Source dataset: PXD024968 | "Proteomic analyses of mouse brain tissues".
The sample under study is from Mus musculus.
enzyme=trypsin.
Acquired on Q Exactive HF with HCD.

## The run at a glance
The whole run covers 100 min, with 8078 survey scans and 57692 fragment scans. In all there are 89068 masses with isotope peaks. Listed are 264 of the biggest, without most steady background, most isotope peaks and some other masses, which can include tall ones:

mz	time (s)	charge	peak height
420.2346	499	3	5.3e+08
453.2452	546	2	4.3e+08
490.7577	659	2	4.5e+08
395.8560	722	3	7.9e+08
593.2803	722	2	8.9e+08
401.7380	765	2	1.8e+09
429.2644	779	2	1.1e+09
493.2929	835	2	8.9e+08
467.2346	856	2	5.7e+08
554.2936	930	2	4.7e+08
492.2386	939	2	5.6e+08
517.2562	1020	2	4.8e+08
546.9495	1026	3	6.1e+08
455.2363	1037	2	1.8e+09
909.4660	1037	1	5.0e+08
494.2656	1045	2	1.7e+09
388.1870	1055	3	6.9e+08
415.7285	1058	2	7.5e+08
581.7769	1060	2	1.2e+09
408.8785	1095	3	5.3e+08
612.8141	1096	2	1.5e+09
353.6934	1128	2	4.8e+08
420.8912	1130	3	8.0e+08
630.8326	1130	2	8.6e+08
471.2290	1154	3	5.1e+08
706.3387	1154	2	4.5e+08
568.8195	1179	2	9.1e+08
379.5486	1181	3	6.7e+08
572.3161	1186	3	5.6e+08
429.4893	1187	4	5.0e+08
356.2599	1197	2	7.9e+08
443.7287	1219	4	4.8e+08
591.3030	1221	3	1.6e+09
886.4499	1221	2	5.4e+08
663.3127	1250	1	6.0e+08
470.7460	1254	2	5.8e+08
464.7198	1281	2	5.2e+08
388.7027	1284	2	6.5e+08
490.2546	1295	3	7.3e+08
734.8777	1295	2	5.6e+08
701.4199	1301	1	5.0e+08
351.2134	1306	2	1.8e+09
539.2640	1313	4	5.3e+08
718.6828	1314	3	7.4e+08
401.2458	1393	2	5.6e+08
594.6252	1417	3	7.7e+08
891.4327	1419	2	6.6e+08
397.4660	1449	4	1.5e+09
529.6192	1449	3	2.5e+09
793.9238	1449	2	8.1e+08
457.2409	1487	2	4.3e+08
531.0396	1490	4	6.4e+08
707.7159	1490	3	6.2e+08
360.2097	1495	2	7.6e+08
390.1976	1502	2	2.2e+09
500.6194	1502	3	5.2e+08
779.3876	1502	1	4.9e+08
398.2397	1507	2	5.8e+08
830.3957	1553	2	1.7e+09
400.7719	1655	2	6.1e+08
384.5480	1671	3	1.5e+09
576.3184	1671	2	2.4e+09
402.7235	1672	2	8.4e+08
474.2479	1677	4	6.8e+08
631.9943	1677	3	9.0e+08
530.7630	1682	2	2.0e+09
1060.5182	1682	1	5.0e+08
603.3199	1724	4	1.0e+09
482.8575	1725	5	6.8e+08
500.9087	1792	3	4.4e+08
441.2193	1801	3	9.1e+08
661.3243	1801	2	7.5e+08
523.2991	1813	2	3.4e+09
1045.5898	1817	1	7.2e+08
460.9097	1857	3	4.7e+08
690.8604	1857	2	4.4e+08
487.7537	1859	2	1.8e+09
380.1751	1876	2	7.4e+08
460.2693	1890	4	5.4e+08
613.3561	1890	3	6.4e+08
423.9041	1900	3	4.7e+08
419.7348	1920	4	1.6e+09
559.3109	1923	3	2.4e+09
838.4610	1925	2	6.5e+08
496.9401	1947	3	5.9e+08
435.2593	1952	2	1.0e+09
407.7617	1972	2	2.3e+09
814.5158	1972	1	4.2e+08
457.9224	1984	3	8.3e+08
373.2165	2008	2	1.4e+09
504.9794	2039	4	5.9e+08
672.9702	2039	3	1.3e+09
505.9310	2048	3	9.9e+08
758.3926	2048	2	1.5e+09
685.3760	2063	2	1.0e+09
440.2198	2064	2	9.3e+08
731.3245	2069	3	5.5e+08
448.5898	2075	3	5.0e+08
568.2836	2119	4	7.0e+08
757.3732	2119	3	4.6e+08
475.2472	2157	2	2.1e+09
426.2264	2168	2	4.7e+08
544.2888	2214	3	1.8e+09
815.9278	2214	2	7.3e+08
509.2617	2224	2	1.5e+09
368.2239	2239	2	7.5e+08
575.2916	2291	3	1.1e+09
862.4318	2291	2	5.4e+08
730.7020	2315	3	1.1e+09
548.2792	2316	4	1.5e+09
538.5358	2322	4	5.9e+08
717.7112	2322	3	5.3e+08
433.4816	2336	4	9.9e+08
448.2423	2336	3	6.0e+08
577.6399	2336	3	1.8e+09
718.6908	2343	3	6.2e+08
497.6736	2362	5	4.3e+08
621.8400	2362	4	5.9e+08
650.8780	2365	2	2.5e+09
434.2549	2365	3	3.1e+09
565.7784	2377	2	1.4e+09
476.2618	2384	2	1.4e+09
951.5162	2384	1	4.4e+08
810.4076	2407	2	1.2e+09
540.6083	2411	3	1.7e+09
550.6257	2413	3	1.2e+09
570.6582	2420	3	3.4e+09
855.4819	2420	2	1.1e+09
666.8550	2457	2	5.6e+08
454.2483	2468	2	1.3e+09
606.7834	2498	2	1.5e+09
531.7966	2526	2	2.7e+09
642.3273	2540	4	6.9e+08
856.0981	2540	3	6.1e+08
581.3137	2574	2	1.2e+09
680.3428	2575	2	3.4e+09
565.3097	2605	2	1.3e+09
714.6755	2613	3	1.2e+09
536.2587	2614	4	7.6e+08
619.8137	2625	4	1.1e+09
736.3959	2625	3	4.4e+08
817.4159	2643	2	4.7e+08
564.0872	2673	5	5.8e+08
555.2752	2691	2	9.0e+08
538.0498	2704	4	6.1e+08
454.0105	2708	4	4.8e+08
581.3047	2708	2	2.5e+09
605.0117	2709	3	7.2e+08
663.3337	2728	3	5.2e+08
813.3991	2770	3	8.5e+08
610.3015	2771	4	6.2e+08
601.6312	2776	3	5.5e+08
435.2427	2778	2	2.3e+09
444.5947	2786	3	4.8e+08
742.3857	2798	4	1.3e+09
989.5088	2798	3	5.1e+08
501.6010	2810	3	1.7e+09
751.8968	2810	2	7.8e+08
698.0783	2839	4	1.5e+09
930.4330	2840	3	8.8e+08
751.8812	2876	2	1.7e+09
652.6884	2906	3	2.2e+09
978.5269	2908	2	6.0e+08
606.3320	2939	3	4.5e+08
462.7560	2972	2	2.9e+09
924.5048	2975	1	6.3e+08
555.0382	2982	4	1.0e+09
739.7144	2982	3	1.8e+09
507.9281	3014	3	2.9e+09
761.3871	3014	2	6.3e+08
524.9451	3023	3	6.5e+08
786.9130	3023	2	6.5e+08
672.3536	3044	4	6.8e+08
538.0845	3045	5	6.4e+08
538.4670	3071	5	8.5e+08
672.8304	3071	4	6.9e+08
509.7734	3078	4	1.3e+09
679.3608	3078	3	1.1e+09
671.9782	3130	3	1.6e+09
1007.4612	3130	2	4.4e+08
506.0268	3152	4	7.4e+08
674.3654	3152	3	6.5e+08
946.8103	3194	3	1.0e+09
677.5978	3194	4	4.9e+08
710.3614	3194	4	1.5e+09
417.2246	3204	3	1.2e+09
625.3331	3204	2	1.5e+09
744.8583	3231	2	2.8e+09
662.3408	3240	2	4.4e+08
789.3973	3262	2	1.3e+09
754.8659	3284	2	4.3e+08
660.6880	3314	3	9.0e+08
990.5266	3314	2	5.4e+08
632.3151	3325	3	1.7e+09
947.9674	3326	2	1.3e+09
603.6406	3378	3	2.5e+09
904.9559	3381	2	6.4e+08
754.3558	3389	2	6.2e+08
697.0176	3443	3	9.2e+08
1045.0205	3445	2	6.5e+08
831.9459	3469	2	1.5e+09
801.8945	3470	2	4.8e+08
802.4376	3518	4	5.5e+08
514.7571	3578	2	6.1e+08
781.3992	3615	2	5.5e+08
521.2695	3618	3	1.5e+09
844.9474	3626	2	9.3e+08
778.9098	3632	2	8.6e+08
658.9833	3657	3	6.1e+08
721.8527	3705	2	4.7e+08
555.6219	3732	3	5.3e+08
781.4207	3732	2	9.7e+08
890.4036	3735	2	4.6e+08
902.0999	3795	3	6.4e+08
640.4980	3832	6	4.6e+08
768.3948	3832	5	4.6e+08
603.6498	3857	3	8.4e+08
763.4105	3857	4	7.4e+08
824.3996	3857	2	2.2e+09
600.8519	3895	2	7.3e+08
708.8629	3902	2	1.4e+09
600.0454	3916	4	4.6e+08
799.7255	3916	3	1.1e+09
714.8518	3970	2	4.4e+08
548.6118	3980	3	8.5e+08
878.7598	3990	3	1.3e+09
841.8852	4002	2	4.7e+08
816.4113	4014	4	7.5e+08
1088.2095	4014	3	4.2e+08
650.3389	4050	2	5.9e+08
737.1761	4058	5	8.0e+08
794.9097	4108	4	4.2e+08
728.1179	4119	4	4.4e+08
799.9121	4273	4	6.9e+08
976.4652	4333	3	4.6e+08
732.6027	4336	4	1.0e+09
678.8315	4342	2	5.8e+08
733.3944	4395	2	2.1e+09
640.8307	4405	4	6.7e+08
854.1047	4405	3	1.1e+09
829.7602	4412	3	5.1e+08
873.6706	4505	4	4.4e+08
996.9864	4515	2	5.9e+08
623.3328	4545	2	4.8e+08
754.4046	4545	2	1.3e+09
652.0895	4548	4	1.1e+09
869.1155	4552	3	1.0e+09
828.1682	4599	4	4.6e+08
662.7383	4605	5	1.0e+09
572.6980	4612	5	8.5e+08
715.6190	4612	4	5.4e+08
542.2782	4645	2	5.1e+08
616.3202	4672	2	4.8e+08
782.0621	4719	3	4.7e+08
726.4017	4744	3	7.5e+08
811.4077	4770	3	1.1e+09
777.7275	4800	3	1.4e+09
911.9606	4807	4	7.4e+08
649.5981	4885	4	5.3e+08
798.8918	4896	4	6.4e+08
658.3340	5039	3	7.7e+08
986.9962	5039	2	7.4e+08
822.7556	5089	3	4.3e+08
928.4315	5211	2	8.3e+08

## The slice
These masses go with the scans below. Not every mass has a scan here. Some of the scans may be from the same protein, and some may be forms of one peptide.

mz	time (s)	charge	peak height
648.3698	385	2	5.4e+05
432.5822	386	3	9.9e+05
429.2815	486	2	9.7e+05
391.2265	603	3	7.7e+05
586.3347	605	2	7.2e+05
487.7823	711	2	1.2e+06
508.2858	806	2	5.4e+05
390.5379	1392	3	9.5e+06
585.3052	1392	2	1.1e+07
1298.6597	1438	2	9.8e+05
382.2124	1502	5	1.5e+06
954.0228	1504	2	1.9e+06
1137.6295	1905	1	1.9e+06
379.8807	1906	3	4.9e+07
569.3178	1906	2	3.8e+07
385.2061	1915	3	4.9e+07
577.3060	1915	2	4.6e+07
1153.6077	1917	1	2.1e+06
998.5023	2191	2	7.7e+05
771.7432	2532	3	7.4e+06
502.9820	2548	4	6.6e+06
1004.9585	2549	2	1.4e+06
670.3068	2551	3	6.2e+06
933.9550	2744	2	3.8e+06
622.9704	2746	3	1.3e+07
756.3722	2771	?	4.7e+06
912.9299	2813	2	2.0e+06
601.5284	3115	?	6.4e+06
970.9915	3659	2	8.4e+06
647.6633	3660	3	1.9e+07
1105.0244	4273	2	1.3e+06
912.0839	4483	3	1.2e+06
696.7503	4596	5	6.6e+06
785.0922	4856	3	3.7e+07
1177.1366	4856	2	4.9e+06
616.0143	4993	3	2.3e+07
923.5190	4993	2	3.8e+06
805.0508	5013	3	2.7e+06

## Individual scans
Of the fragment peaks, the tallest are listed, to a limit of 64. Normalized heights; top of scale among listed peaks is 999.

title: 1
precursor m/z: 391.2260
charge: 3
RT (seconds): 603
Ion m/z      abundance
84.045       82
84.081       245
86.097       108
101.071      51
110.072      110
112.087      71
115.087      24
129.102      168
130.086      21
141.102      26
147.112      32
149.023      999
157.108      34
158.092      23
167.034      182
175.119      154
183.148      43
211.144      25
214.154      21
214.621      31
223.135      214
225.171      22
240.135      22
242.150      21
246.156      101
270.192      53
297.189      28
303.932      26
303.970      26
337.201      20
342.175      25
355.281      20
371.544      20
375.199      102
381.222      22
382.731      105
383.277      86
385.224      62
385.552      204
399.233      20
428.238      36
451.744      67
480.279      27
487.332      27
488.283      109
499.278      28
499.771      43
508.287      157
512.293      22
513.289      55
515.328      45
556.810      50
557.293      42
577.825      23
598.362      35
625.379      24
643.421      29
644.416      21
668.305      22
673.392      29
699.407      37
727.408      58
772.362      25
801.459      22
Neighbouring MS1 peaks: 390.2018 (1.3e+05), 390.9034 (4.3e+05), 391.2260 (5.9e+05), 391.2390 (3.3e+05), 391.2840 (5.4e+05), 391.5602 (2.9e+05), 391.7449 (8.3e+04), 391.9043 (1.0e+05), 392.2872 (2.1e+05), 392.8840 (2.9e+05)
Fragment annotation:
immonium E-H2O: 84.045
immonium L/I: 86.097
immonium Q: 101.071
immonium R-NH3: 112.087
y1-H2O+: 157.108
y1-NH3+: 158.092
y1+: 175.119
y3-NH3++: 214.621
y3++: 223.135
b2+: 270.192
a3+: 355.281
b3+: 383.277
prec-H2O+++: 385.224
prec-NH3+++: 385.552
y3-NH3+: 428.238
y7++: 451.744
b8++: 499.278
y8-NH3++: 499.771
y8++: 508.287
b5+: 598.362
b6+: 727.408
y6-NH3+: 772.362
Peptide call: RLLSQENRR, 99%
Protein: Glycogen debranching enzyme (Agl, F8VPN4)

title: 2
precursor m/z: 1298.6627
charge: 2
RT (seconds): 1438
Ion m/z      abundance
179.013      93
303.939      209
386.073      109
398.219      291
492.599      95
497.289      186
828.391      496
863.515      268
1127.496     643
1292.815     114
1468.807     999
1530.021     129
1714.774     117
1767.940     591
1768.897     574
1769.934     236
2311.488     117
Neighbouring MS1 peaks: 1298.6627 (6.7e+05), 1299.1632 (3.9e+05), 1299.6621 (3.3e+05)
Fragment annotation:
b3+: 398.219
b4+: 497.289
b7+: 828.391
y7+: 863.515
b10+: 1127.496
y12+: 1468.807
b15-H2O+: 1714.774
y15+: 1767.940
Peptide call: LFHVSEDPSDPNEKHPNLVHKR with an M+1 precursor, 60%
Protein: Glycogen debranching enzyme (Agl, F8VPN4), if the peptide is right

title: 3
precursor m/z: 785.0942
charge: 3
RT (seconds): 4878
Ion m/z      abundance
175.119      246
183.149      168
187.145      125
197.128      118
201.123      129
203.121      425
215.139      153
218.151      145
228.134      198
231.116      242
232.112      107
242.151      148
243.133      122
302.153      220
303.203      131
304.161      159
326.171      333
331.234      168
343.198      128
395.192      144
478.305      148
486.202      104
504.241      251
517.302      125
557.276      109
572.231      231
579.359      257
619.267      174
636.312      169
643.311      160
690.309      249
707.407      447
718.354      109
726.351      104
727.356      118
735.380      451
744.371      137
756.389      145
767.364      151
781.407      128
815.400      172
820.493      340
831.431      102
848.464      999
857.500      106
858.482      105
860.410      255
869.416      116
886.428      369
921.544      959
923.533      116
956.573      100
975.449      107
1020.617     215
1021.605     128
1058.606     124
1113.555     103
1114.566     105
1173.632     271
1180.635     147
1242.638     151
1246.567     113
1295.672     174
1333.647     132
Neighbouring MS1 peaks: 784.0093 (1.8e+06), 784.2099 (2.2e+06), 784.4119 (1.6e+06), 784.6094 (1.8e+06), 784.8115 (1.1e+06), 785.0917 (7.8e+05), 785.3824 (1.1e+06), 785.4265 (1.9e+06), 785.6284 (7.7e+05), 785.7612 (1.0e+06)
Fragment annotation:
TL-CO internal: 187.145
TL-H2O internal: 197.128
y2-NH3+: 201.123
TL internal: 215.139
y2+: 218.151
LQ internal: 242.151
PLD internal: 326.171
y3+: 331.234
TLQ internal: 343.198
y4+: 478.305
PLDC[Carbamidomethyl] internal: 486.202
b6+: 636.312
y6+: 707.407
b7-NH3+: 718.354
b7+: 735.380
y7+: 820.493
b8-NH3+: 831.431
b8+: 848.464
y8+: 921.544
y9+: 1020.617
b10+: 1058.606
b11+: 1173.632
y10+: 1180.635
y11+: 1295.672
b12+: 1333.647
Peptide call: IGVDNHVLPLDC[Carbamidomethyl]VTLQTFLAK, 99%
Protein: Glycogen debranching enzyme (Agl, F8VPN4)

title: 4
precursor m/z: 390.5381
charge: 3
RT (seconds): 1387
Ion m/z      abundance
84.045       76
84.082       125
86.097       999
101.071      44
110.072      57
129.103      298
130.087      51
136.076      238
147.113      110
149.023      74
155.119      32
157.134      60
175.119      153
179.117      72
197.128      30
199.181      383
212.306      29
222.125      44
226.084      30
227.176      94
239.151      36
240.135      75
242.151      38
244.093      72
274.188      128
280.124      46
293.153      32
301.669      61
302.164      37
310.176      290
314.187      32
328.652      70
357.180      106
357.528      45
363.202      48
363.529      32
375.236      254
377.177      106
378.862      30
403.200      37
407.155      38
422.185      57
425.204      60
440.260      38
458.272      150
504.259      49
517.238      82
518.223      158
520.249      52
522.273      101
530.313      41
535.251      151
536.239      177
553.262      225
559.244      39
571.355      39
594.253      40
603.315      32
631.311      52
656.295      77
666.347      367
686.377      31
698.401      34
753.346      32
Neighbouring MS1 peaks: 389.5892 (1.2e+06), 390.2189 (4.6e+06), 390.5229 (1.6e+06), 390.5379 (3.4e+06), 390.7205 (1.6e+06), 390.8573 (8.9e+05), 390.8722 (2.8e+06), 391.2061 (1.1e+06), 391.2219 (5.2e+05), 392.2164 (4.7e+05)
Fragment annotation:
immonium Q-NH3: 84.045
immonium K-NH3: 84.082
immonium L/I: 86.097
a1+: 101.071
immonium Y: 136.076
y1+: 175.119
y3-H2O++: 179.117
b2-H2O+: 239.151
b2-NH3+: 240.135
y2+: 274.188
y3+: 375.236
b3-NH3+: 403.200
y4-CH4SO+: 458.272
y4-H2O+: 504.259
b4-H2O+: 517.238
b4-NH3+: 518.223
y4+: 522.273
b4+: 535.251
y5-CH4SO+: 571.355
b5-NH3+: 631.311
Peptide call: QKYDIM[Oxidation]TVR, 99%
Protein: a variant or close relative of Troponin T, fast skeletal muscle (Tnnt3, Q9QZ47)

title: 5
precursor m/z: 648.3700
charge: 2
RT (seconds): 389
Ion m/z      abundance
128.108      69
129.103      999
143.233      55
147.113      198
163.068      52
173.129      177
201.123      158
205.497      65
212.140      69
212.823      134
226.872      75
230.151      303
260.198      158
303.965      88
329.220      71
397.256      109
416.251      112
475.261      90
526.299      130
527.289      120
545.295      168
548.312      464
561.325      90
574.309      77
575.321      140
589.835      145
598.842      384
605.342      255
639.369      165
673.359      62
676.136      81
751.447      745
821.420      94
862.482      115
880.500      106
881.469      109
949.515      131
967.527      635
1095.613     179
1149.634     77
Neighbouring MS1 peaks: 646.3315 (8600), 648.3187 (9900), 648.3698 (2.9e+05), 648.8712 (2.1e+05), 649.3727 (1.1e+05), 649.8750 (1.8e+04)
Fragment annotation:
y1-H2O+: 129.103
y1+: 147.113
a2+: 173.129
b2+: 201.123
TK-H2O internal: 212.140
TK internal: 230.151
y2+: 260.198
b3+: 329.220
y3+: 397.256
b4+: 416.251
y8-H2O++: 475.261
y4+: 526.299
b5-H2O+: 527.289
b5+: 545.295
y9++: 548.312
b10++: 575.321
y10-H2O++: 589.835
y10++: 598.842
PKEHL internal: 605.342
prec-H2O++: 639.369
y6+: 751.447
y7-H2O+: 862.482
y7+: 880.500
b8-H2O+: 881.469
y8-H2O+: 949.515
y8+: 967.527
y9+: 1095.613
b10+: 1149.634
Peptide call: VTKSEPKEHLK, 99%
Protein: Glycogen debranching enzyme (Agl, F8VPN4)

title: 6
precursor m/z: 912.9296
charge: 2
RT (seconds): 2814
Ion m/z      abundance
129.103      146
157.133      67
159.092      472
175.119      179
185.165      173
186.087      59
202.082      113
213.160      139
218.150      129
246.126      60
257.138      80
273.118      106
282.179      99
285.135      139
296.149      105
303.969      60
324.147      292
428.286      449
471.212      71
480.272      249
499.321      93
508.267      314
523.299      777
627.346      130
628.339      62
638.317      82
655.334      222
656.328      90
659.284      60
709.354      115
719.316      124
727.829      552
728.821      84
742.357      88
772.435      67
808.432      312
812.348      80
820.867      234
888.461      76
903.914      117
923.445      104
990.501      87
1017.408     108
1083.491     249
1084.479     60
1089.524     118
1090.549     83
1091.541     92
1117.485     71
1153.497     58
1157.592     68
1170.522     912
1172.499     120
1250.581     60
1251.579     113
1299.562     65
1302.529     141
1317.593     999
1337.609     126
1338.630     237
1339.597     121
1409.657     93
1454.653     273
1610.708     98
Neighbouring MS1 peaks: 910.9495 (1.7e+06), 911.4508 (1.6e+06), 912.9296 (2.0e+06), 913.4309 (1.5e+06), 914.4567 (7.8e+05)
Fragment annotation:
a2+: 157.133
immonium W: 159.092
y1+: 175.119
HF-CO internal: 257.138
HF internal: 285.135
WH-CO internal: 296.149
WH internal: 324.147
WHF internal: 471.212
a4+: 480.272
b4+: 508.267
y4+: 523.299
b5+: 655.334
y12-NH3++: 719.316
y12++: 727.829
y7+: 808.432
y13-NH3++: 812.348
y13++: 820.867
prec-H2O++: 903.914
y9+: 1083.491
y10-NH3+: 1153.497
y10+: 1170.522
y11+: 1317.593
y12+: 1454.653
Peptide call: ALWHFSC[Carbamidomethyl]DVADGKYR, 99%
Protein: Glycogen debranching enzyme (Agl, F8VPN4)

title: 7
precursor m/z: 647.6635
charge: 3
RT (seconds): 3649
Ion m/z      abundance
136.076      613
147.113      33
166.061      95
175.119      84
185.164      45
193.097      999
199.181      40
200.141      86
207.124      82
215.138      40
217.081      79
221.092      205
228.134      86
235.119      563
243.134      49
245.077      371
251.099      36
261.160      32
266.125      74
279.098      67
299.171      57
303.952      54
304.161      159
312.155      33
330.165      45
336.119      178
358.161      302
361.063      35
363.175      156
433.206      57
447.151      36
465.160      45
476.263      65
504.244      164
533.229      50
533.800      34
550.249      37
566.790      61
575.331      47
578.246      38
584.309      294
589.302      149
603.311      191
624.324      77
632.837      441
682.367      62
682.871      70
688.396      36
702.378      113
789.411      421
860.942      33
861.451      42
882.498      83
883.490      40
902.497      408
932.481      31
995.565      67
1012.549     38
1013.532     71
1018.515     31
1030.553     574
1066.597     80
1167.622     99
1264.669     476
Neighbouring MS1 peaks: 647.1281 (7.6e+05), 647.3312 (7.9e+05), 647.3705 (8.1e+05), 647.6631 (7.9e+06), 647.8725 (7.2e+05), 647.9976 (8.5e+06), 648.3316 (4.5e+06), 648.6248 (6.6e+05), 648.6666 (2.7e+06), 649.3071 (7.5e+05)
Fragment annotation:
immonium Y: 136.076
y1+: 175.119
a2+: 193.097
PH-CO internal: 207.124
EL-CO internal: 215.138
DE-CO internal: 217.081
b2+: 221.092
PH internal: 235.119
EL internal: 243.134
DE internal: 245.077
HQ internal: 266.125
YD internal: 279.098
y2+: 304.161
b3+: 336.119
DEL internal: 358.161
PHQ internal: 363.175
y3+: 433.206
b4-H2O+: 447.151
b4+: 465.160
PHQI internal: 476.263
y4+: 504.244
a5+: 550.249
b5+: 578.246
y10++: 584.309
y5+: 603.311
y11-NH3++: 624.324
y11++: 632.837
y12++: 682.367
y12++ M+1: 682.871
y6+: 702.378
y7+: 789.411
y15++: 860.942
y15++ M+1: 861.451
y8+: 902.497
y9-H2O+: 1012.549
y9-NH3+: 1013.532
y9+: 1030.553
y10+: 1167.622
y11+: 1264.669
Peptide call: GYDELVPHQISVVAEER, 99%
Protein: Glycogen debranching enzyme (Agl, F8VPN4)

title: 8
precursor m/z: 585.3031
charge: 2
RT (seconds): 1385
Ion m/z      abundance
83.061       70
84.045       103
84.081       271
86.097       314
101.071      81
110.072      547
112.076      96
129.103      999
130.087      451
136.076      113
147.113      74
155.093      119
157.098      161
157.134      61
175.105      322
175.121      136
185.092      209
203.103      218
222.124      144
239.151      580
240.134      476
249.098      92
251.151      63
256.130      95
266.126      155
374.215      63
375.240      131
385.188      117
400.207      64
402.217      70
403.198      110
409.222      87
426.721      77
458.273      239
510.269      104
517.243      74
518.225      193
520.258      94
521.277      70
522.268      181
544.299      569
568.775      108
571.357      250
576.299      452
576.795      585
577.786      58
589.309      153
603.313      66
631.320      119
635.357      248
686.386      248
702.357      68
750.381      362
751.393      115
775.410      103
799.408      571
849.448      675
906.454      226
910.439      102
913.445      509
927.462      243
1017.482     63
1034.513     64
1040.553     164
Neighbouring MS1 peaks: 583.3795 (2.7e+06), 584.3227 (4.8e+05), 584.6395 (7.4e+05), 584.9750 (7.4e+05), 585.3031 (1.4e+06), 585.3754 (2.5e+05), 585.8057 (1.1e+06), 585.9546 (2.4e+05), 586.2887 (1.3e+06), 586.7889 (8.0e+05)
The same neutral mass as scan 4, in a different charge state and at about the same time. Recurring here: scan 4's y1+, y3+ and y4+.
Fragment annotation:
immonium Q-NH3: 84.045
immonium K-NH3: 84.081
immonium L/I: 86.097
a1+: 101.071
immonium Y: 136.076
y1+: 175.121
b2-H2O+: 239.151
b2-NH3+: 240.134
y3+: 375.240
b3-H2O+: 402.217
b3-NH3+: 403.198
y4-CH4SO+: 458.273
b4-H2O+: 517.243
b4-NH3+: 518.225
y8++: 521.277
y4+: 522.268
y5-CH4SO+: 571.357
prec-H2O++: 576.299
prec-NH3++: 576.795
b5-NH3+: 631.320
y5+: 635.357
y6-CH4SO+: 686.386
y6+: 750.381
y7-CH4SO+: 849.448
y7+: 913.445
Peptide call: QKYDIM[Oxidation]TVR, 99%
Protein: a variant or close relative of Troponin T, fast skeletal muscle (Tnnt3, Q9QZ47)

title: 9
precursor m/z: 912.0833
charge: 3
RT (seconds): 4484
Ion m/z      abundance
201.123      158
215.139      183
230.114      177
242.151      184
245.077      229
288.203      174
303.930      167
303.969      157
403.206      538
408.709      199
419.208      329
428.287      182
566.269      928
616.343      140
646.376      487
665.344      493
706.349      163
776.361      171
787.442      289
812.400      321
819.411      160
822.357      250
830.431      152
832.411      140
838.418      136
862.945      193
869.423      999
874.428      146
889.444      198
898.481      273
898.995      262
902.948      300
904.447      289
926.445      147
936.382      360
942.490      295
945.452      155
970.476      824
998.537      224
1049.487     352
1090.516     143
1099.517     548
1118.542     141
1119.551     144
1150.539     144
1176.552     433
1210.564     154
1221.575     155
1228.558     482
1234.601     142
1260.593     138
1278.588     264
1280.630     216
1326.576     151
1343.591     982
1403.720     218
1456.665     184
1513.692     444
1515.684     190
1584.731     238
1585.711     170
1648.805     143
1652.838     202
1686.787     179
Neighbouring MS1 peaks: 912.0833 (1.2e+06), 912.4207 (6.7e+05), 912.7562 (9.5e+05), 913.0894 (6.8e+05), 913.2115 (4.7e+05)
Fragment annotation:
IT internal: 215.139
TAG internal: 230.114
AGI internal: 242.151
DE internal: 245.077
y4+: 403.206
y5+: 566.269
y6+: 665.344
y7+: 812.400
b7+: 822.357
y8+: 869.423
b8+: 936.382
y9+: 970.476
b9+: 1049.487
y10+: 1099.517
b10+: 1150.539
y11-H2O+: 1210.564
b11+: 1221.575
y11+: 1228.558
b12-H2O+: 1260.593
b12+: 1278.588
y12-NH3+: 1326.576
y12+: 1343.591
y13+: 1456.665
y14+: 1513.692
y15+: 1584.731
Peptide call: NMKDEGFNITAGIDEETGFVYGGNR, 99%
Protein: Glycogen debranching enzyme (Agl, F8VPN4)

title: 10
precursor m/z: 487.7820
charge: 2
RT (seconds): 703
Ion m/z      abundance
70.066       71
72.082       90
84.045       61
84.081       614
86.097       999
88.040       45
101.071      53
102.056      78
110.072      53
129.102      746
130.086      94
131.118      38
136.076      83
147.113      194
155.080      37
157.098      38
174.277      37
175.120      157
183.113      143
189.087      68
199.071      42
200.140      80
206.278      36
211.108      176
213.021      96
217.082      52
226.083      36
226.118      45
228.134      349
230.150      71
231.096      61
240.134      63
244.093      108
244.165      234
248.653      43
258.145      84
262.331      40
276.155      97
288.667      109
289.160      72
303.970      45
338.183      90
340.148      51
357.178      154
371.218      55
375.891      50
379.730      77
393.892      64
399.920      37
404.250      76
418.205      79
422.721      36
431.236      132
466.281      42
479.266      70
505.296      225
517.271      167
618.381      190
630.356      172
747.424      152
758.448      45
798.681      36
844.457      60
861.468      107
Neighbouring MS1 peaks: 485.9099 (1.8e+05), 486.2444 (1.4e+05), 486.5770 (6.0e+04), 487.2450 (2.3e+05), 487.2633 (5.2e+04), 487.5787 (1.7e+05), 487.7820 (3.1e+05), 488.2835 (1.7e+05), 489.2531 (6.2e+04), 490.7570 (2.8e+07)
Fragment annotation:
immonium E-H2O: 84.045
immonium K-NH3: 84.081
immonium L/I: 86.097
immonium E: 102.056
y1-H2O+: 129.102
y1-NH3+: 130.086
y1+: 147.113
a2+: 200.140
b2-NH3+: 211.108
NE-H2O internal: 226.083
b2+: 228.134
TK internal: 230.150
NE internal: 244.093
y2-H2O+: 258.145
y2+: 276.155
b3-NH3+: 340.148
b3+: 357.178
y3+: 404.250
y7-NH3++: 422.721
y7++: 431.236
prec-NH3++: 479.266
y4+: 505.296
y5+: 618.381
y6+: 747.424
y7+: 861.468
Peptide call: LNEITKEK, 99%
Protein: Glycogen debranching enzyme (Agl, F8VPN4)

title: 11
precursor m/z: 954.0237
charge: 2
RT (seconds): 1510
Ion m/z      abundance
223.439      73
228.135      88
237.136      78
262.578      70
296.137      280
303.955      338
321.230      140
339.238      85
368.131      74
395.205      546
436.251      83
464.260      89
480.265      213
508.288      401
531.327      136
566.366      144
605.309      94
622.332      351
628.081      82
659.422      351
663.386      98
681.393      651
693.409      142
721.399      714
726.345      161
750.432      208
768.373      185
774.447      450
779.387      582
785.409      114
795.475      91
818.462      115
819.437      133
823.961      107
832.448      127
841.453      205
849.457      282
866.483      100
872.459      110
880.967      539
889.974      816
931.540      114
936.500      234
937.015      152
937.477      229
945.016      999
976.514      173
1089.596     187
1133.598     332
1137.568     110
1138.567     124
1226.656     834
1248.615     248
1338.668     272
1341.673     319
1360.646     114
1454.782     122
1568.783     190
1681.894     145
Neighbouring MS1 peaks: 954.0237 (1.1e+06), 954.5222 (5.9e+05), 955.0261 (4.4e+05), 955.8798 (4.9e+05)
Fragment annotation:
LN internal: 228.135
b3-H2O+: 321.230
b3+: 339.238
b4-NH3+: 436.251
y4+: 531.327
b5+: 566.366
y10-NH3++: 605.309
y5+: 659.422
b6-H2O+: 663.386
b6+: 681.393
y6+: 774.447
b7+: 818.462
y14-H2O++: 832.448
y14++: 841.453
y7-NH3+: 872.459
b15++: 880.967
y15++: 889.974
b8+: 931.540
prec-H2O++: 945.016
y8+: 976.514
y9+: 1089.596
b10+: 1133.598
y10+: 1226.656
b11+: 1248.615
y11+: 1341.673
y12+: 1454.782
y13+: 1568.783
y14+: 1681.894
Peptide call: KPLNIDHLSDDKLRDK, 99%
Protein: Troponin T, fast skeletal muscle (Tnnt3, Q9QZ47)

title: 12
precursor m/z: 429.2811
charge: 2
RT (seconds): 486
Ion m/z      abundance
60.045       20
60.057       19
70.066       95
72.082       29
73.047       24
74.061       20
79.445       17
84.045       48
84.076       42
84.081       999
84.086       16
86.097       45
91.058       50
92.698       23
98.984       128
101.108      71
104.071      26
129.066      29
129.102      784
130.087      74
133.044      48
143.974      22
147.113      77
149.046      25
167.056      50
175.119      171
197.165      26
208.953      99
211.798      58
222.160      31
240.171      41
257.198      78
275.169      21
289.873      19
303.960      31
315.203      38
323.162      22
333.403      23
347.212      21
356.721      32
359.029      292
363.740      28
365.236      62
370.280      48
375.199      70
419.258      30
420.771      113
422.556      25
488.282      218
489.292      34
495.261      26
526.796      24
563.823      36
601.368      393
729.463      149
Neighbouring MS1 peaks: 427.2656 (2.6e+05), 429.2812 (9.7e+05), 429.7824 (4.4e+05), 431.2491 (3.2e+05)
Fragment annotation:
immonium E-H2O: 84.045
immonium K-NH3: 84.081
immonium L/I: 86.097
a1+: 101.108
y1+: 175.119
b2-NH3+: 240.171
b2+: 257.198
y6-NH3++: 356.721
y6++: 365.236
b3+: 370.280
y3+: 375.199
prec-NH3++: 420.771
y4+: 488.282
y5+: 601.368
y6+: 729.463
Peptide call: KKILAER, 99%
Protein: Troponin T, fast skeletal muscle (Tnnt3, Q9QZ47) (or a close relative)

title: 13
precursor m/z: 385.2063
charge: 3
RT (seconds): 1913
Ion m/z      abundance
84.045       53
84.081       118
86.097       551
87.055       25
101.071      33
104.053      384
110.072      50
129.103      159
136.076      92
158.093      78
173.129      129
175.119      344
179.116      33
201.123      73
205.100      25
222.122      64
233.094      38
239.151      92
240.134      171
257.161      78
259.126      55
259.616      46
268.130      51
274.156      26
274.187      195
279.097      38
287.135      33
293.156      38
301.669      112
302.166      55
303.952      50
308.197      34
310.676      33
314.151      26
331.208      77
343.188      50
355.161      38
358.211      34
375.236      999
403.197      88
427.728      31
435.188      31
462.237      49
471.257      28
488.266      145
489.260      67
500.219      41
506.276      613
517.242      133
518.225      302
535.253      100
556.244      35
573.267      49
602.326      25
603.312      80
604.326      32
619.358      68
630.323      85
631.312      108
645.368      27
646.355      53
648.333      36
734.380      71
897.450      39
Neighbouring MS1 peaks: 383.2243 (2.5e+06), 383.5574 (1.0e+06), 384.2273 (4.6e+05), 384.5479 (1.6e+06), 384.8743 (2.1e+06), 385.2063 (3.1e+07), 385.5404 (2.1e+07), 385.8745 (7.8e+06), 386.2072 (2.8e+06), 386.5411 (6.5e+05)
Relative to scan 8, this peptide measures about 15.99 Da lighter. Shared peaks include scan 8's y1+ and y3+. Shifted by that mass: that scan's y4+ to 506.276, y5+ to 619.358, y6+ to 734.380, y7+ to 897.450.
Fragment annotation:
immonium Q-NH3: 84.045
immonium K-NH3: 84.081
immonium L/I: 86.097
a1+: 101.071
immonium M: 104.053
immonium Y: 136.076
y1-NH3+: 158.093
TV-CO internal: 173.129
y1+: 175.119
y3-H2O++: 179.116
TV internal: 201.123
MT-CO internal: 205.100
MT internal: 233.094
b2-H2O+: 239.151
b2-NH3+: 240.134
b2+: 257.161
b4-H2O++: 259.126
b4-NH3++: 259.616
b4++: 268.130
y2+: 274.187
YD internal: 279.097
y5-NH3++: 301.669
y3-NH3+: 358.211
y3+: 375.236
b3-NH3+: 403.197
y4-H2O+: 488.266
y4+: 506.276
b4-H2O+: 517.242
b4-NH3+: 518.225
b4+: 535.253
y5+: 619.358
b5-H2O+: 630.323
b5-NH3+: 631.312
b5+: 648.333
y6+: 734.380
y7+: 897.450
Peptide call: QKYDIMTVR, 99%
Protein: a variant or close relative of Troponin T, fast skeletal muscle (Tnnt3, Q9QZ47)

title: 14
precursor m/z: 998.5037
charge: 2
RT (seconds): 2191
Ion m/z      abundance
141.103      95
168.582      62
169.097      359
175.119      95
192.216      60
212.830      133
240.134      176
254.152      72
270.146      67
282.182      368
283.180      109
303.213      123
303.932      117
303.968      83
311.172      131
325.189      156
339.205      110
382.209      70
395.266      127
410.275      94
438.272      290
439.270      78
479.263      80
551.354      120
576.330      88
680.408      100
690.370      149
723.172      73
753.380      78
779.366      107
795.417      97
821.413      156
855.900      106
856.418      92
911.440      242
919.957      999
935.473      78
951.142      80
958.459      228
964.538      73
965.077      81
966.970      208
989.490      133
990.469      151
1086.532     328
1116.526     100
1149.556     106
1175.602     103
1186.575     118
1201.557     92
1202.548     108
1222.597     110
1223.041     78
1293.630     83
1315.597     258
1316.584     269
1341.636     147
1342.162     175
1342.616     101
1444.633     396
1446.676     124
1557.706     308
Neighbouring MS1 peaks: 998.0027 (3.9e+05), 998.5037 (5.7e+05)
Fragment annotation:
PA-CO internal: 141.103
PA internal: 169.097
b3+: 254.152
PAL internal: 282.182
y2+: 303.213
b4+: 325.189
PALI internal: 395.266
a5+: 410.275
b5+: 438.272
b6+: 551.354
y4+: 576.330
b7+: 680.408
y5+: 690.370
y12++: 779.366
y6+: 821.413
y15-NH3++: 911.440
y15++: 919.957
y7+: 958.459
prec-NH3++: 989.490
y8+: 1086.532
y9+: 1201.557
y10+: 1315.597
y11+: 1444.633
y12+: 1557.706
Peptide call: GVPALIENDQHMNC[Carbamidomethyl]IRK with an M+1 precursor, 99%
Protein: Glycogen debranching enzyme (Agl, F8VPN4)

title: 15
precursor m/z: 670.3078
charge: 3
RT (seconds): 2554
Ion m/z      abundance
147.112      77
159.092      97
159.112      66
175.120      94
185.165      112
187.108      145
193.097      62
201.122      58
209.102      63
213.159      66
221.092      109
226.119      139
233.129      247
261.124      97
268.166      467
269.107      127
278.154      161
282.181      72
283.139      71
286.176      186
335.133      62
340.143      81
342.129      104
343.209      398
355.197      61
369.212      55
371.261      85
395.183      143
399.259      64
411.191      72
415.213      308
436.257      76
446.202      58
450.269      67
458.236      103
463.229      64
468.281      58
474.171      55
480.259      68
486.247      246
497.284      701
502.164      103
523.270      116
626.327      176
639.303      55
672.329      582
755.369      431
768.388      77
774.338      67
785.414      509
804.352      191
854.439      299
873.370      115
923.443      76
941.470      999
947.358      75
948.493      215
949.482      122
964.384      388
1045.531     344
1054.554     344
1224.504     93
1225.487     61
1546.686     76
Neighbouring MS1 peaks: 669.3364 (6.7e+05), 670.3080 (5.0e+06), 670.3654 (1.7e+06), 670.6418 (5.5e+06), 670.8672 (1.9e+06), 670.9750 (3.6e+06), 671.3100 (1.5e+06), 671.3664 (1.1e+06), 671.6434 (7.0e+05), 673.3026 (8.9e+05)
Fragment annotation:
y1+: 147.112
immonium W: 159.092
a2+: 193.097
b2+: 221.092
y2-NH3+: 261.124
y2+: 278.154
b3+: 335.133
AHM internal: 340.143
PED internal: 342.129
KPE internal: 355.197
WAH internal: 395.183
y3+: 415.213
b4-NH3+: 446.202
b4+: 463.229
y4+: 486.247
PEDC[Carbamidomethyl] internal: 502.164
y8++: 523.270
y5+: 672.329
y6-NH3+: 768.388
y6+: 785.414
b7+: 804.352
b8-NH3+: 947.358
b8+: 964.384
y8+: 1045.531
b10+: 1224.504
y12+: 1546.686
Peptide call: YGNKPEDC[Carbamidomethyl]PYLWAHMK, 99%
Protein: Glycogen debranching enzyme (Agl, F8VPN4)
Likely interfering peptide: VSVISVEEPPQR/2 at m/z 670.37, with y1+ 175.120, b2+ 187.108, b3+ 286.176, b4+ 399.259, y4+ 497.284, y5+ 626.327, y6+ 755.369, y7+ 854.439, y8+ 941.470, y9+ 1054.554

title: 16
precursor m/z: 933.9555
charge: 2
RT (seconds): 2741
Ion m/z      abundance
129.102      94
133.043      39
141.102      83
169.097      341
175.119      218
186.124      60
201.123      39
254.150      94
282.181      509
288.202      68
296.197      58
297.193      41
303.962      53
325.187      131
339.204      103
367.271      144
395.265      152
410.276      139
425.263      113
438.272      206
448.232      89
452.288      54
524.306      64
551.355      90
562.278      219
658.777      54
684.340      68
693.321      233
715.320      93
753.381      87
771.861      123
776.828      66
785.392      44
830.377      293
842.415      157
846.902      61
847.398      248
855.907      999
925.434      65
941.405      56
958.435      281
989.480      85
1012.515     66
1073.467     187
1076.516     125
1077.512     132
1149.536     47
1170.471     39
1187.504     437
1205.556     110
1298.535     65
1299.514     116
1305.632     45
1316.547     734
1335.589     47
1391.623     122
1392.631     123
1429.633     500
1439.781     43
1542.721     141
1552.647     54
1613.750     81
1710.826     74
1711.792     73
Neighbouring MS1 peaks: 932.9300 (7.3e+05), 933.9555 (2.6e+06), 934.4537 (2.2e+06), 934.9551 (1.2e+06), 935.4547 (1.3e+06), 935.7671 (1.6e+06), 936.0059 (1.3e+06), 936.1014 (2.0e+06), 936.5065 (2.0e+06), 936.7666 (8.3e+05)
Fragment annotation:
a2+: 129.102
immonium C(cam): 133.043
PA-CO internal: 141.102
PA internal: 169.097
y1+: 175.119
b3+: 254.150
PAL internal: 282.181
y2+: 288.202
a4+: 297.193
b4+: 325.187
PALI internal: 395.265
a5+: 410.276
b5+: 438.272
y3+: 448.232
PALIE internal: 524.306
b6+: 551.355
y4+: 562.278
y10++: 658.777
y5+: 693.321
y11++: 715.320
y12++: 771.861
y6+: 830.377
b15++: 846.902
y14-NH3++: 847.398
y14++: 855.907
prec-NH3++: 925.434
y7-NH3+: 941.405
y7+: 958.435
y8+: 1073.467
y9-NH3+: 1170.471
y9+: 1187.504
y10-H2O+: 1298.535
y10-NH3+: 1299.514
b12+: 1305.632
y10+: 1316.547
y11+: 1429.633
y12+: 1542.721
y13+: 1613.750
Peptide call: GVPALIENDQHMNC[Carbamidomethyl]IR, 99%
Protein: Glycogen debranching enzyme (Agl, F8VPN4)
Likely interfering peptide: LSLC[Carbamidomethyl]GEESFGTGSDHIR/2 at m/z 932.93, with b2+ 201.123, y3+ 425.263, y6+ 684.340, y7+ 785.392, y8+ 842.415, y9+ 989.480, y10+ 1076.516, y11+ 1205.556, y13+ 1391.623

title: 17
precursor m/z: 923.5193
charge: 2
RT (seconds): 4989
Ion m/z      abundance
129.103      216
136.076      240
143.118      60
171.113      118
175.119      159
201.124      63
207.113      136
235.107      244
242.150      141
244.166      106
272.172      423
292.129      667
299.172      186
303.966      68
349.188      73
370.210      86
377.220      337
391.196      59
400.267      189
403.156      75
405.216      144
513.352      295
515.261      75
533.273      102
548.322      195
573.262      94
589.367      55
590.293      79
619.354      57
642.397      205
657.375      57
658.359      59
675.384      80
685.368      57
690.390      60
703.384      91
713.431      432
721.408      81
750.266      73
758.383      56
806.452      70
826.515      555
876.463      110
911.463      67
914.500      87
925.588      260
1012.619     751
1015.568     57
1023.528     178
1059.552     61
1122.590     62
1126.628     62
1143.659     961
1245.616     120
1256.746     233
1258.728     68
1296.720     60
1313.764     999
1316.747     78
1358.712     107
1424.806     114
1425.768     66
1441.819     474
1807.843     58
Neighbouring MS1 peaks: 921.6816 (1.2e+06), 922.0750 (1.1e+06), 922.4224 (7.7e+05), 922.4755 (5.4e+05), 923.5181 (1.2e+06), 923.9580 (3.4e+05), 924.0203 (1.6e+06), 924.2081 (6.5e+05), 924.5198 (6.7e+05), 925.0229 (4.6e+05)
Fragment annotation:
y1-H2O+: 129.103
immonium Y: 136.076
GL-CO internal: 143.118
GL internal: 171.113
a2+: 207.113
b2+: 235.107
LQ internal: 242.150
y2+: 244.166
b3+: 292.129
GLQ internal: 299.172
AGLQ internal: 370.210
a4+: 377.220
y3+: 400.267
b4+: 405.216
y4+: 513.352
b5-H2O+: 515.261
b5+: 533.273
b6-NH3+: 573.262
b6+: 590.293
y5+: 642.397
a7+: 675.384
b7-H2O+: 685.368
b7+: 703.384
y6+: 713.431
y13++: 721.408
y7+: 826.515
prec-H2O++: 914.500
y8+: 925.588
y9+: 1012.619
y10-NH3+: 1126.628
y10+: 1143.659
y11+: 1256.746
y12-NH3+: 1296.720
y12+: 1313.764
y13-NH3+: 1424.806
y13+: 1441.819
Peptide call: YAGLQGLMSVLAEIRPK, 99%
Protein: Glycogen debranching enzyme (Agl, F8VPN4)

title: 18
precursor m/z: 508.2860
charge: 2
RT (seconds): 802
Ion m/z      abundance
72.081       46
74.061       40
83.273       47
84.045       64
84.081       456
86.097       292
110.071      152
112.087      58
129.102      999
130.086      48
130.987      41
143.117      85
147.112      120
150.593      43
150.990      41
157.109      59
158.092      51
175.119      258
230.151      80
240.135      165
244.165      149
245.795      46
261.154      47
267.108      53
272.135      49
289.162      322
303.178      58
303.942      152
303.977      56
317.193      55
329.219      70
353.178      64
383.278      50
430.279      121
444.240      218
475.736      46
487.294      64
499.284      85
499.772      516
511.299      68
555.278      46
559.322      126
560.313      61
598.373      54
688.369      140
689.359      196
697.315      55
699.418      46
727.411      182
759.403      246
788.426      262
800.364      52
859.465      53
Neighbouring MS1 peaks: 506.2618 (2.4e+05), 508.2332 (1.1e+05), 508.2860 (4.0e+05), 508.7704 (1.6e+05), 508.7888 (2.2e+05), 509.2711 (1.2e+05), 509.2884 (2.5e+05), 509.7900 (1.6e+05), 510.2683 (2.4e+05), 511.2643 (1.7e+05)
Relative to scan 1, the neutral mass is about 156.10 Da lighter. The peaks in common include that scan's b3+, b5+, b6+ and y1+.
Fragment annotation:
immonium E-H2O: 84.045
immonium L/I: 86.097
immonium R-NH3: 112.087
y1-H2O+: 157.109
y1-NH3+: 158.092
y1+: 175.119
y2-NH3+: 272.135
y2+: 289.162
b3+: 383.278
prec-H2O++: 499.284
prec-NH3++: 499.772
b5+: 598.373
a6+: 699.418
b6+: 727.411
y7+: 859.465
Peptide call: RLLSQENR, 98%
Protein: Glycogen debranching enzyme (Agl, F8VPN4)

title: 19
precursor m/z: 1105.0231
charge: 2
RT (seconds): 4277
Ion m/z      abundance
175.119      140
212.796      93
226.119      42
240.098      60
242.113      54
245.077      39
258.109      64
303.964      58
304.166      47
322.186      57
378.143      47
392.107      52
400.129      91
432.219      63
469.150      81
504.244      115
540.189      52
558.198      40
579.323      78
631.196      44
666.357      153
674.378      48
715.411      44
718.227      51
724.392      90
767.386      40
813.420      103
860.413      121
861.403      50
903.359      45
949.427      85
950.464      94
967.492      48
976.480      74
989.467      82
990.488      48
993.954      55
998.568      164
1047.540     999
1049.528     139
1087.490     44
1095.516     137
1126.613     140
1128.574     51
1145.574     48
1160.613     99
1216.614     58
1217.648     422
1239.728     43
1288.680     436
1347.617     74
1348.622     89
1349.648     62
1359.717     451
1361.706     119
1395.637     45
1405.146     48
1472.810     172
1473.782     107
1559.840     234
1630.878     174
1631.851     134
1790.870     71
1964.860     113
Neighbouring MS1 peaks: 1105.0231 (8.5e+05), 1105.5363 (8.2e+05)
Fragment annotation:
y1+: 175.119
b2-H2O+: 240.098
b2+: 258.109
y2+: 322.186
C[Carbamidomethyl]C[Carbamidomethyl]A internal: 392.107
b3-H2O+: 400.129
y5+: 579.323
b5-H2O+: 631.196
y6+: 666.357
b6-H2O+: 718.227
y7+: 813.420
y9+: 1047.540
prec-H2O++: 1095.516
y10+: 1160.613
y11+: 1217.648
y12+: 1288.680
y13+: 1359.717
b13+: 1395.637
y14+: 1472.810
y15+: 1559.840
y16+: 1630.878
y17+: 1790.870
Peptide call: EQC[Carbamidomethyl]C[Carbamidomethyl]ASLAAGLPHFSSGLFR with an M+1 precursor, 99%
Protein: Glycogen debranching enzyme (Agl, F8VPN4)

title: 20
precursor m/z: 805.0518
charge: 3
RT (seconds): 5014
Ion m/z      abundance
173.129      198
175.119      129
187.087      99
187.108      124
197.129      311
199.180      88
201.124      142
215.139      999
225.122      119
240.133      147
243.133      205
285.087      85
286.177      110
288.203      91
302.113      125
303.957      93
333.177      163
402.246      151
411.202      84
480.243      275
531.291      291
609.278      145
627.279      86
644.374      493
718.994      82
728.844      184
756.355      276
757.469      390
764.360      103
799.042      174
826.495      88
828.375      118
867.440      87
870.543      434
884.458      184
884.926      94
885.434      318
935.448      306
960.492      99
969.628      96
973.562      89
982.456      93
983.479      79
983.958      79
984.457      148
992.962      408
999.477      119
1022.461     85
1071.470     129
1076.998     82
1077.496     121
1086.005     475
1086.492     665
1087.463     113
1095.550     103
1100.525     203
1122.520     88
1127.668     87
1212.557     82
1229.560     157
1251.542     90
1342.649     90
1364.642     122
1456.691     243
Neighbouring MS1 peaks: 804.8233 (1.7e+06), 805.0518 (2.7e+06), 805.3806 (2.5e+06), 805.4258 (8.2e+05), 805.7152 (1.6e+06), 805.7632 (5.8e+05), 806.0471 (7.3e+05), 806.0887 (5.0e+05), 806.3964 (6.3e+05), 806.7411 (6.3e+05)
Fragment annotation:
a2+: 215.139
b2-H2O+: 225.122
b2+: 243.133
WD internal: 302.113
y3+: 333.177
b3-H2O+: 411.202
y4+: 480.243
y5+: 609.278
b5-H2O+: 627.279
y6+: 756.355
prec-H2O+++: 799.042
y13++: 828.375
y7-NH3+: 867.440
y7+: 884.458
y14++: 884.926
y15++: 935.448
y8-NH3+: 982.456
y16-H2O++: 983.958
y16-NH3++: 984.457
y16++: 992.962
y8+: 999.477
y17-H2O++: 1076.998
y17-NH3++: 1077.496
y17++: 1086.005
y9+: 1100.525
y10+: 1251.542
y11+: 1364.642
Peptide call: ELWDTLYQLETDKFEFGEK with a sodium ion in place of a proton (+21.982 Da); the site is not settled, 90%
Protein: Troponin T, fast skeletal muscle (Tnnt3, Q9QZ47)

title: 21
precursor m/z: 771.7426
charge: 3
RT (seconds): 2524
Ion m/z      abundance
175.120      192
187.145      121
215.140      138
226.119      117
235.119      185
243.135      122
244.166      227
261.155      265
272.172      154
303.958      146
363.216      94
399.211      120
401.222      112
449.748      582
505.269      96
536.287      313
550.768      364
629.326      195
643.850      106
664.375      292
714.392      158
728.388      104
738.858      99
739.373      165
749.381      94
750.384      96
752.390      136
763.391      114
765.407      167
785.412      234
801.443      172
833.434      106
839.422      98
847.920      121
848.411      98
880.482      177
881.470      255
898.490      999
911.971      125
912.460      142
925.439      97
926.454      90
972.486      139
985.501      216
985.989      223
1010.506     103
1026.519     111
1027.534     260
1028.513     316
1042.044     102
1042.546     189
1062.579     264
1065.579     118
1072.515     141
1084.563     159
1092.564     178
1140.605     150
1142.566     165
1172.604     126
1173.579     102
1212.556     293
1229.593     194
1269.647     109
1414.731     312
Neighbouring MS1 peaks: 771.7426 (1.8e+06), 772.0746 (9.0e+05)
Fragment annotation:
y1+: 175.120
b9-NH3++: 505.269
b11++: 643.850
b13-NH3++: 752.390
b7+: 785.412
b15-NH3++: 839.422
b15++: 847.920
b16++: 911.971
y9-NH3+: 1010.506
y9+: 1027.534
y18++: 1042.044
y18++ M+1: 1042.546
y10+: 1140.605
y11-H2O+: 1269.647
Peptide call: ETSELPKQIFISFSSKNTTR, 30%
Protein: Taste receptor type 2 (Tas2r119, A2VCK4), if the peptide is right

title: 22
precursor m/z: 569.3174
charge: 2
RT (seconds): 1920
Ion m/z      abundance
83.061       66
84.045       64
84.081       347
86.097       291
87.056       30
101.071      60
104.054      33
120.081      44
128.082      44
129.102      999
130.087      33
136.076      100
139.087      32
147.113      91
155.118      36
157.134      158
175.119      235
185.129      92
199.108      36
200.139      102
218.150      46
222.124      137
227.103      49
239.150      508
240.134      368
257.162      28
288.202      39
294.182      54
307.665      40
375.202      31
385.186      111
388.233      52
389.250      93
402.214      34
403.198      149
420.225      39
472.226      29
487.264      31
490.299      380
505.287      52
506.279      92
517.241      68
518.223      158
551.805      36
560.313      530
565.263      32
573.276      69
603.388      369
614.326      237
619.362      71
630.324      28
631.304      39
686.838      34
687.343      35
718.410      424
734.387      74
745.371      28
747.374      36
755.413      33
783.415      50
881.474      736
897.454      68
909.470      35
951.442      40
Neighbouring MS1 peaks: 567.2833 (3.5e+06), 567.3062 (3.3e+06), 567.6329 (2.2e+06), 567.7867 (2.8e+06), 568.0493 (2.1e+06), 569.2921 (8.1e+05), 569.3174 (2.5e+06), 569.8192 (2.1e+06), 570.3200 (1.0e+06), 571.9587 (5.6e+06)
Fragment annotation:
immonium Q-NH3: 84.045
immonium K-NH3: 84.081
immonium L/I: 86.097
a1+: 101.071
immonium Y: 136.076
y1+: 175.119
b2-H2O+: 239.150
b2-NH3+: 240.134
b2+: 257.162
y2+: 288.202
y3+: 389.250
b3-H2O+: 402.214
b3-NH3+: 403.198
b3+: 420.225
y4+: 490.299
y8++: 505.287
b4-H2O+: 517.241
b4-NH3+: 518.223
prec-H2O++: 560.313
y5+: 603.388
b5-H2O+: 630.324
b5-NH3+: 631.304
y6+: 718.410
y7+: 881.474
Peptide call: QKYDITTLR, 99%
Protein: Troponin T, fast skeletal muscle (Tnnt3, Q9QZ47)

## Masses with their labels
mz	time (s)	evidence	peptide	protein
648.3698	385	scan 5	VTKSEPKEHLK	Agl
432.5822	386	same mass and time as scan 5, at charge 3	VTKSEPKEHLK	Agl
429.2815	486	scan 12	KKILAER	Tnnt3 (or a close relative)
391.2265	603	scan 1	RLLSQENRR	Agl
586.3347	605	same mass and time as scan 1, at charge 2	RLLSQENRR	Agl
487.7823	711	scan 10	LNEITKEK	Agl
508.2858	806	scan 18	RLLSQENR	Agl
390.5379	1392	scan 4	QKYDIM[Oxidation]TVR	a variant or close relative of Tnnt3
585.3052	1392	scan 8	QKYDIM[Oxidation]TVR	a variant or close relative of Tnnt3
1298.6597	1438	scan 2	LFHVSEDPSDPNEKHPNLVHKR with an M+1 precursor (uncertain)	Agl, if the peptide is right
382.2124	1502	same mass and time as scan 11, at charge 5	KPLNIDHLSDDKLRDK	Tnnt3
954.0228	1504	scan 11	KPLNIDHLSDDKLRDK	Tnnt3
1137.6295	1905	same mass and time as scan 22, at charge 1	QKYDITTLR	Tnnt3
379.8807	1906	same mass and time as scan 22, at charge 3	QKYDITTLR	Tnnt3
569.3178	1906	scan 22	QKYDITTLR	Tnnt3
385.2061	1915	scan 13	QKYDIMTVR	a variant or close relative of Tnnt3
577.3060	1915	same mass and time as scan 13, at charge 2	QKYDIMTVR	a variant or close relative of Tnnt3
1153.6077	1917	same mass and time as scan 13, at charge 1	QKYDIMTVR	a variant or close relative of Tnnt3
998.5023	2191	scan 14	GVPALIENDQHMNC[Carbamidomethyl]IRK with an M+1 precursor	Agl
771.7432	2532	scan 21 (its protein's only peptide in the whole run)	ETSELPKQIFISFSSKNTTR (only a guess)	Tas2r119, if the peptide is right (rests on one peptide)
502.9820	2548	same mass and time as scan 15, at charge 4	YGNKPEDC[Carbamidomethyl]PYLWAHMK	Agl
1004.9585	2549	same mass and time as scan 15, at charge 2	YGNKPEDC[Carbamidomethyl]PYLWAHMK	Agl
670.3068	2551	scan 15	YGNKPEDC[Carbamidomethyl]PYLWAHMK	Agl
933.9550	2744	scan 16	GVPALIENDQHMNC[Carbamidomethyl]IR	Agl
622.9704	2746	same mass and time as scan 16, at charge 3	GVPALIENDQHMNC[Carbamidomethyl]IR	Agl
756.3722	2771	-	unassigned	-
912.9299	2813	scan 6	ALWHFSC[Carbamidomethyl]DVADGKYR	Agl
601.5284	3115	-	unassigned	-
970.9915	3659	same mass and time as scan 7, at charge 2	GYDELVPHQISVVAEER	Agl
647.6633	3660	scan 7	GYDELVPHQISVVAEER	Agl
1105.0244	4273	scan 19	EQC[Carbamidomethyl]C[Carbamidomethyl]ASLAAGLPHFSSGLFR with an M+1 precursor	Agl
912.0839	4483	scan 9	NMKDEGFNITAGIDEETGFVYGGNR	Agl
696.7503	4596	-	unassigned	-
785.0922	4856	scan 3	IGVDNHVLPLDC[Carbamidomethyl]VTLQTFLAK	Agl
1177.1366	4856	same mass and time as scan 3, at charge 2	IGVDNHVLPLDC[Carbamidomethyl]VTLQTFLAK	Agl
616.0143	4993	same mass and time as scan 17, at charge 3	YAGLQGLMSVLAEIRPK	Agl
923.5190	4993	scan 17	YAGLQGLMSVLAEIRPK	Agl
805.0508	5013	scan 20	ELWDTLYQLETDKFEFGEK plus a sodium ion in place of a proton (+21.982 Da), site not determined	Tnnt3

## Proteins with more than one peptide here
- Scans 1, 3, 5, 6, 7, 9, 10, 14, 15, 16, 17, 18 and 19: 13 peptides of Glycogen debranching enzyme (Agl, F8VPN4). These scans cover residues 115-135, 253-267, 270-286, 315-334, 495-510, 659-675, 933-949, 1070-1097 and 1229-1253 of its 1532 residues. Scan 2 may belong here too.
- Scans 4, 8, 11, 12, 13, 20 and 22: 5 peptides of Troponin T, fast skeletal muscle (Tnnt3, Q9QZ47) or of its close relatives.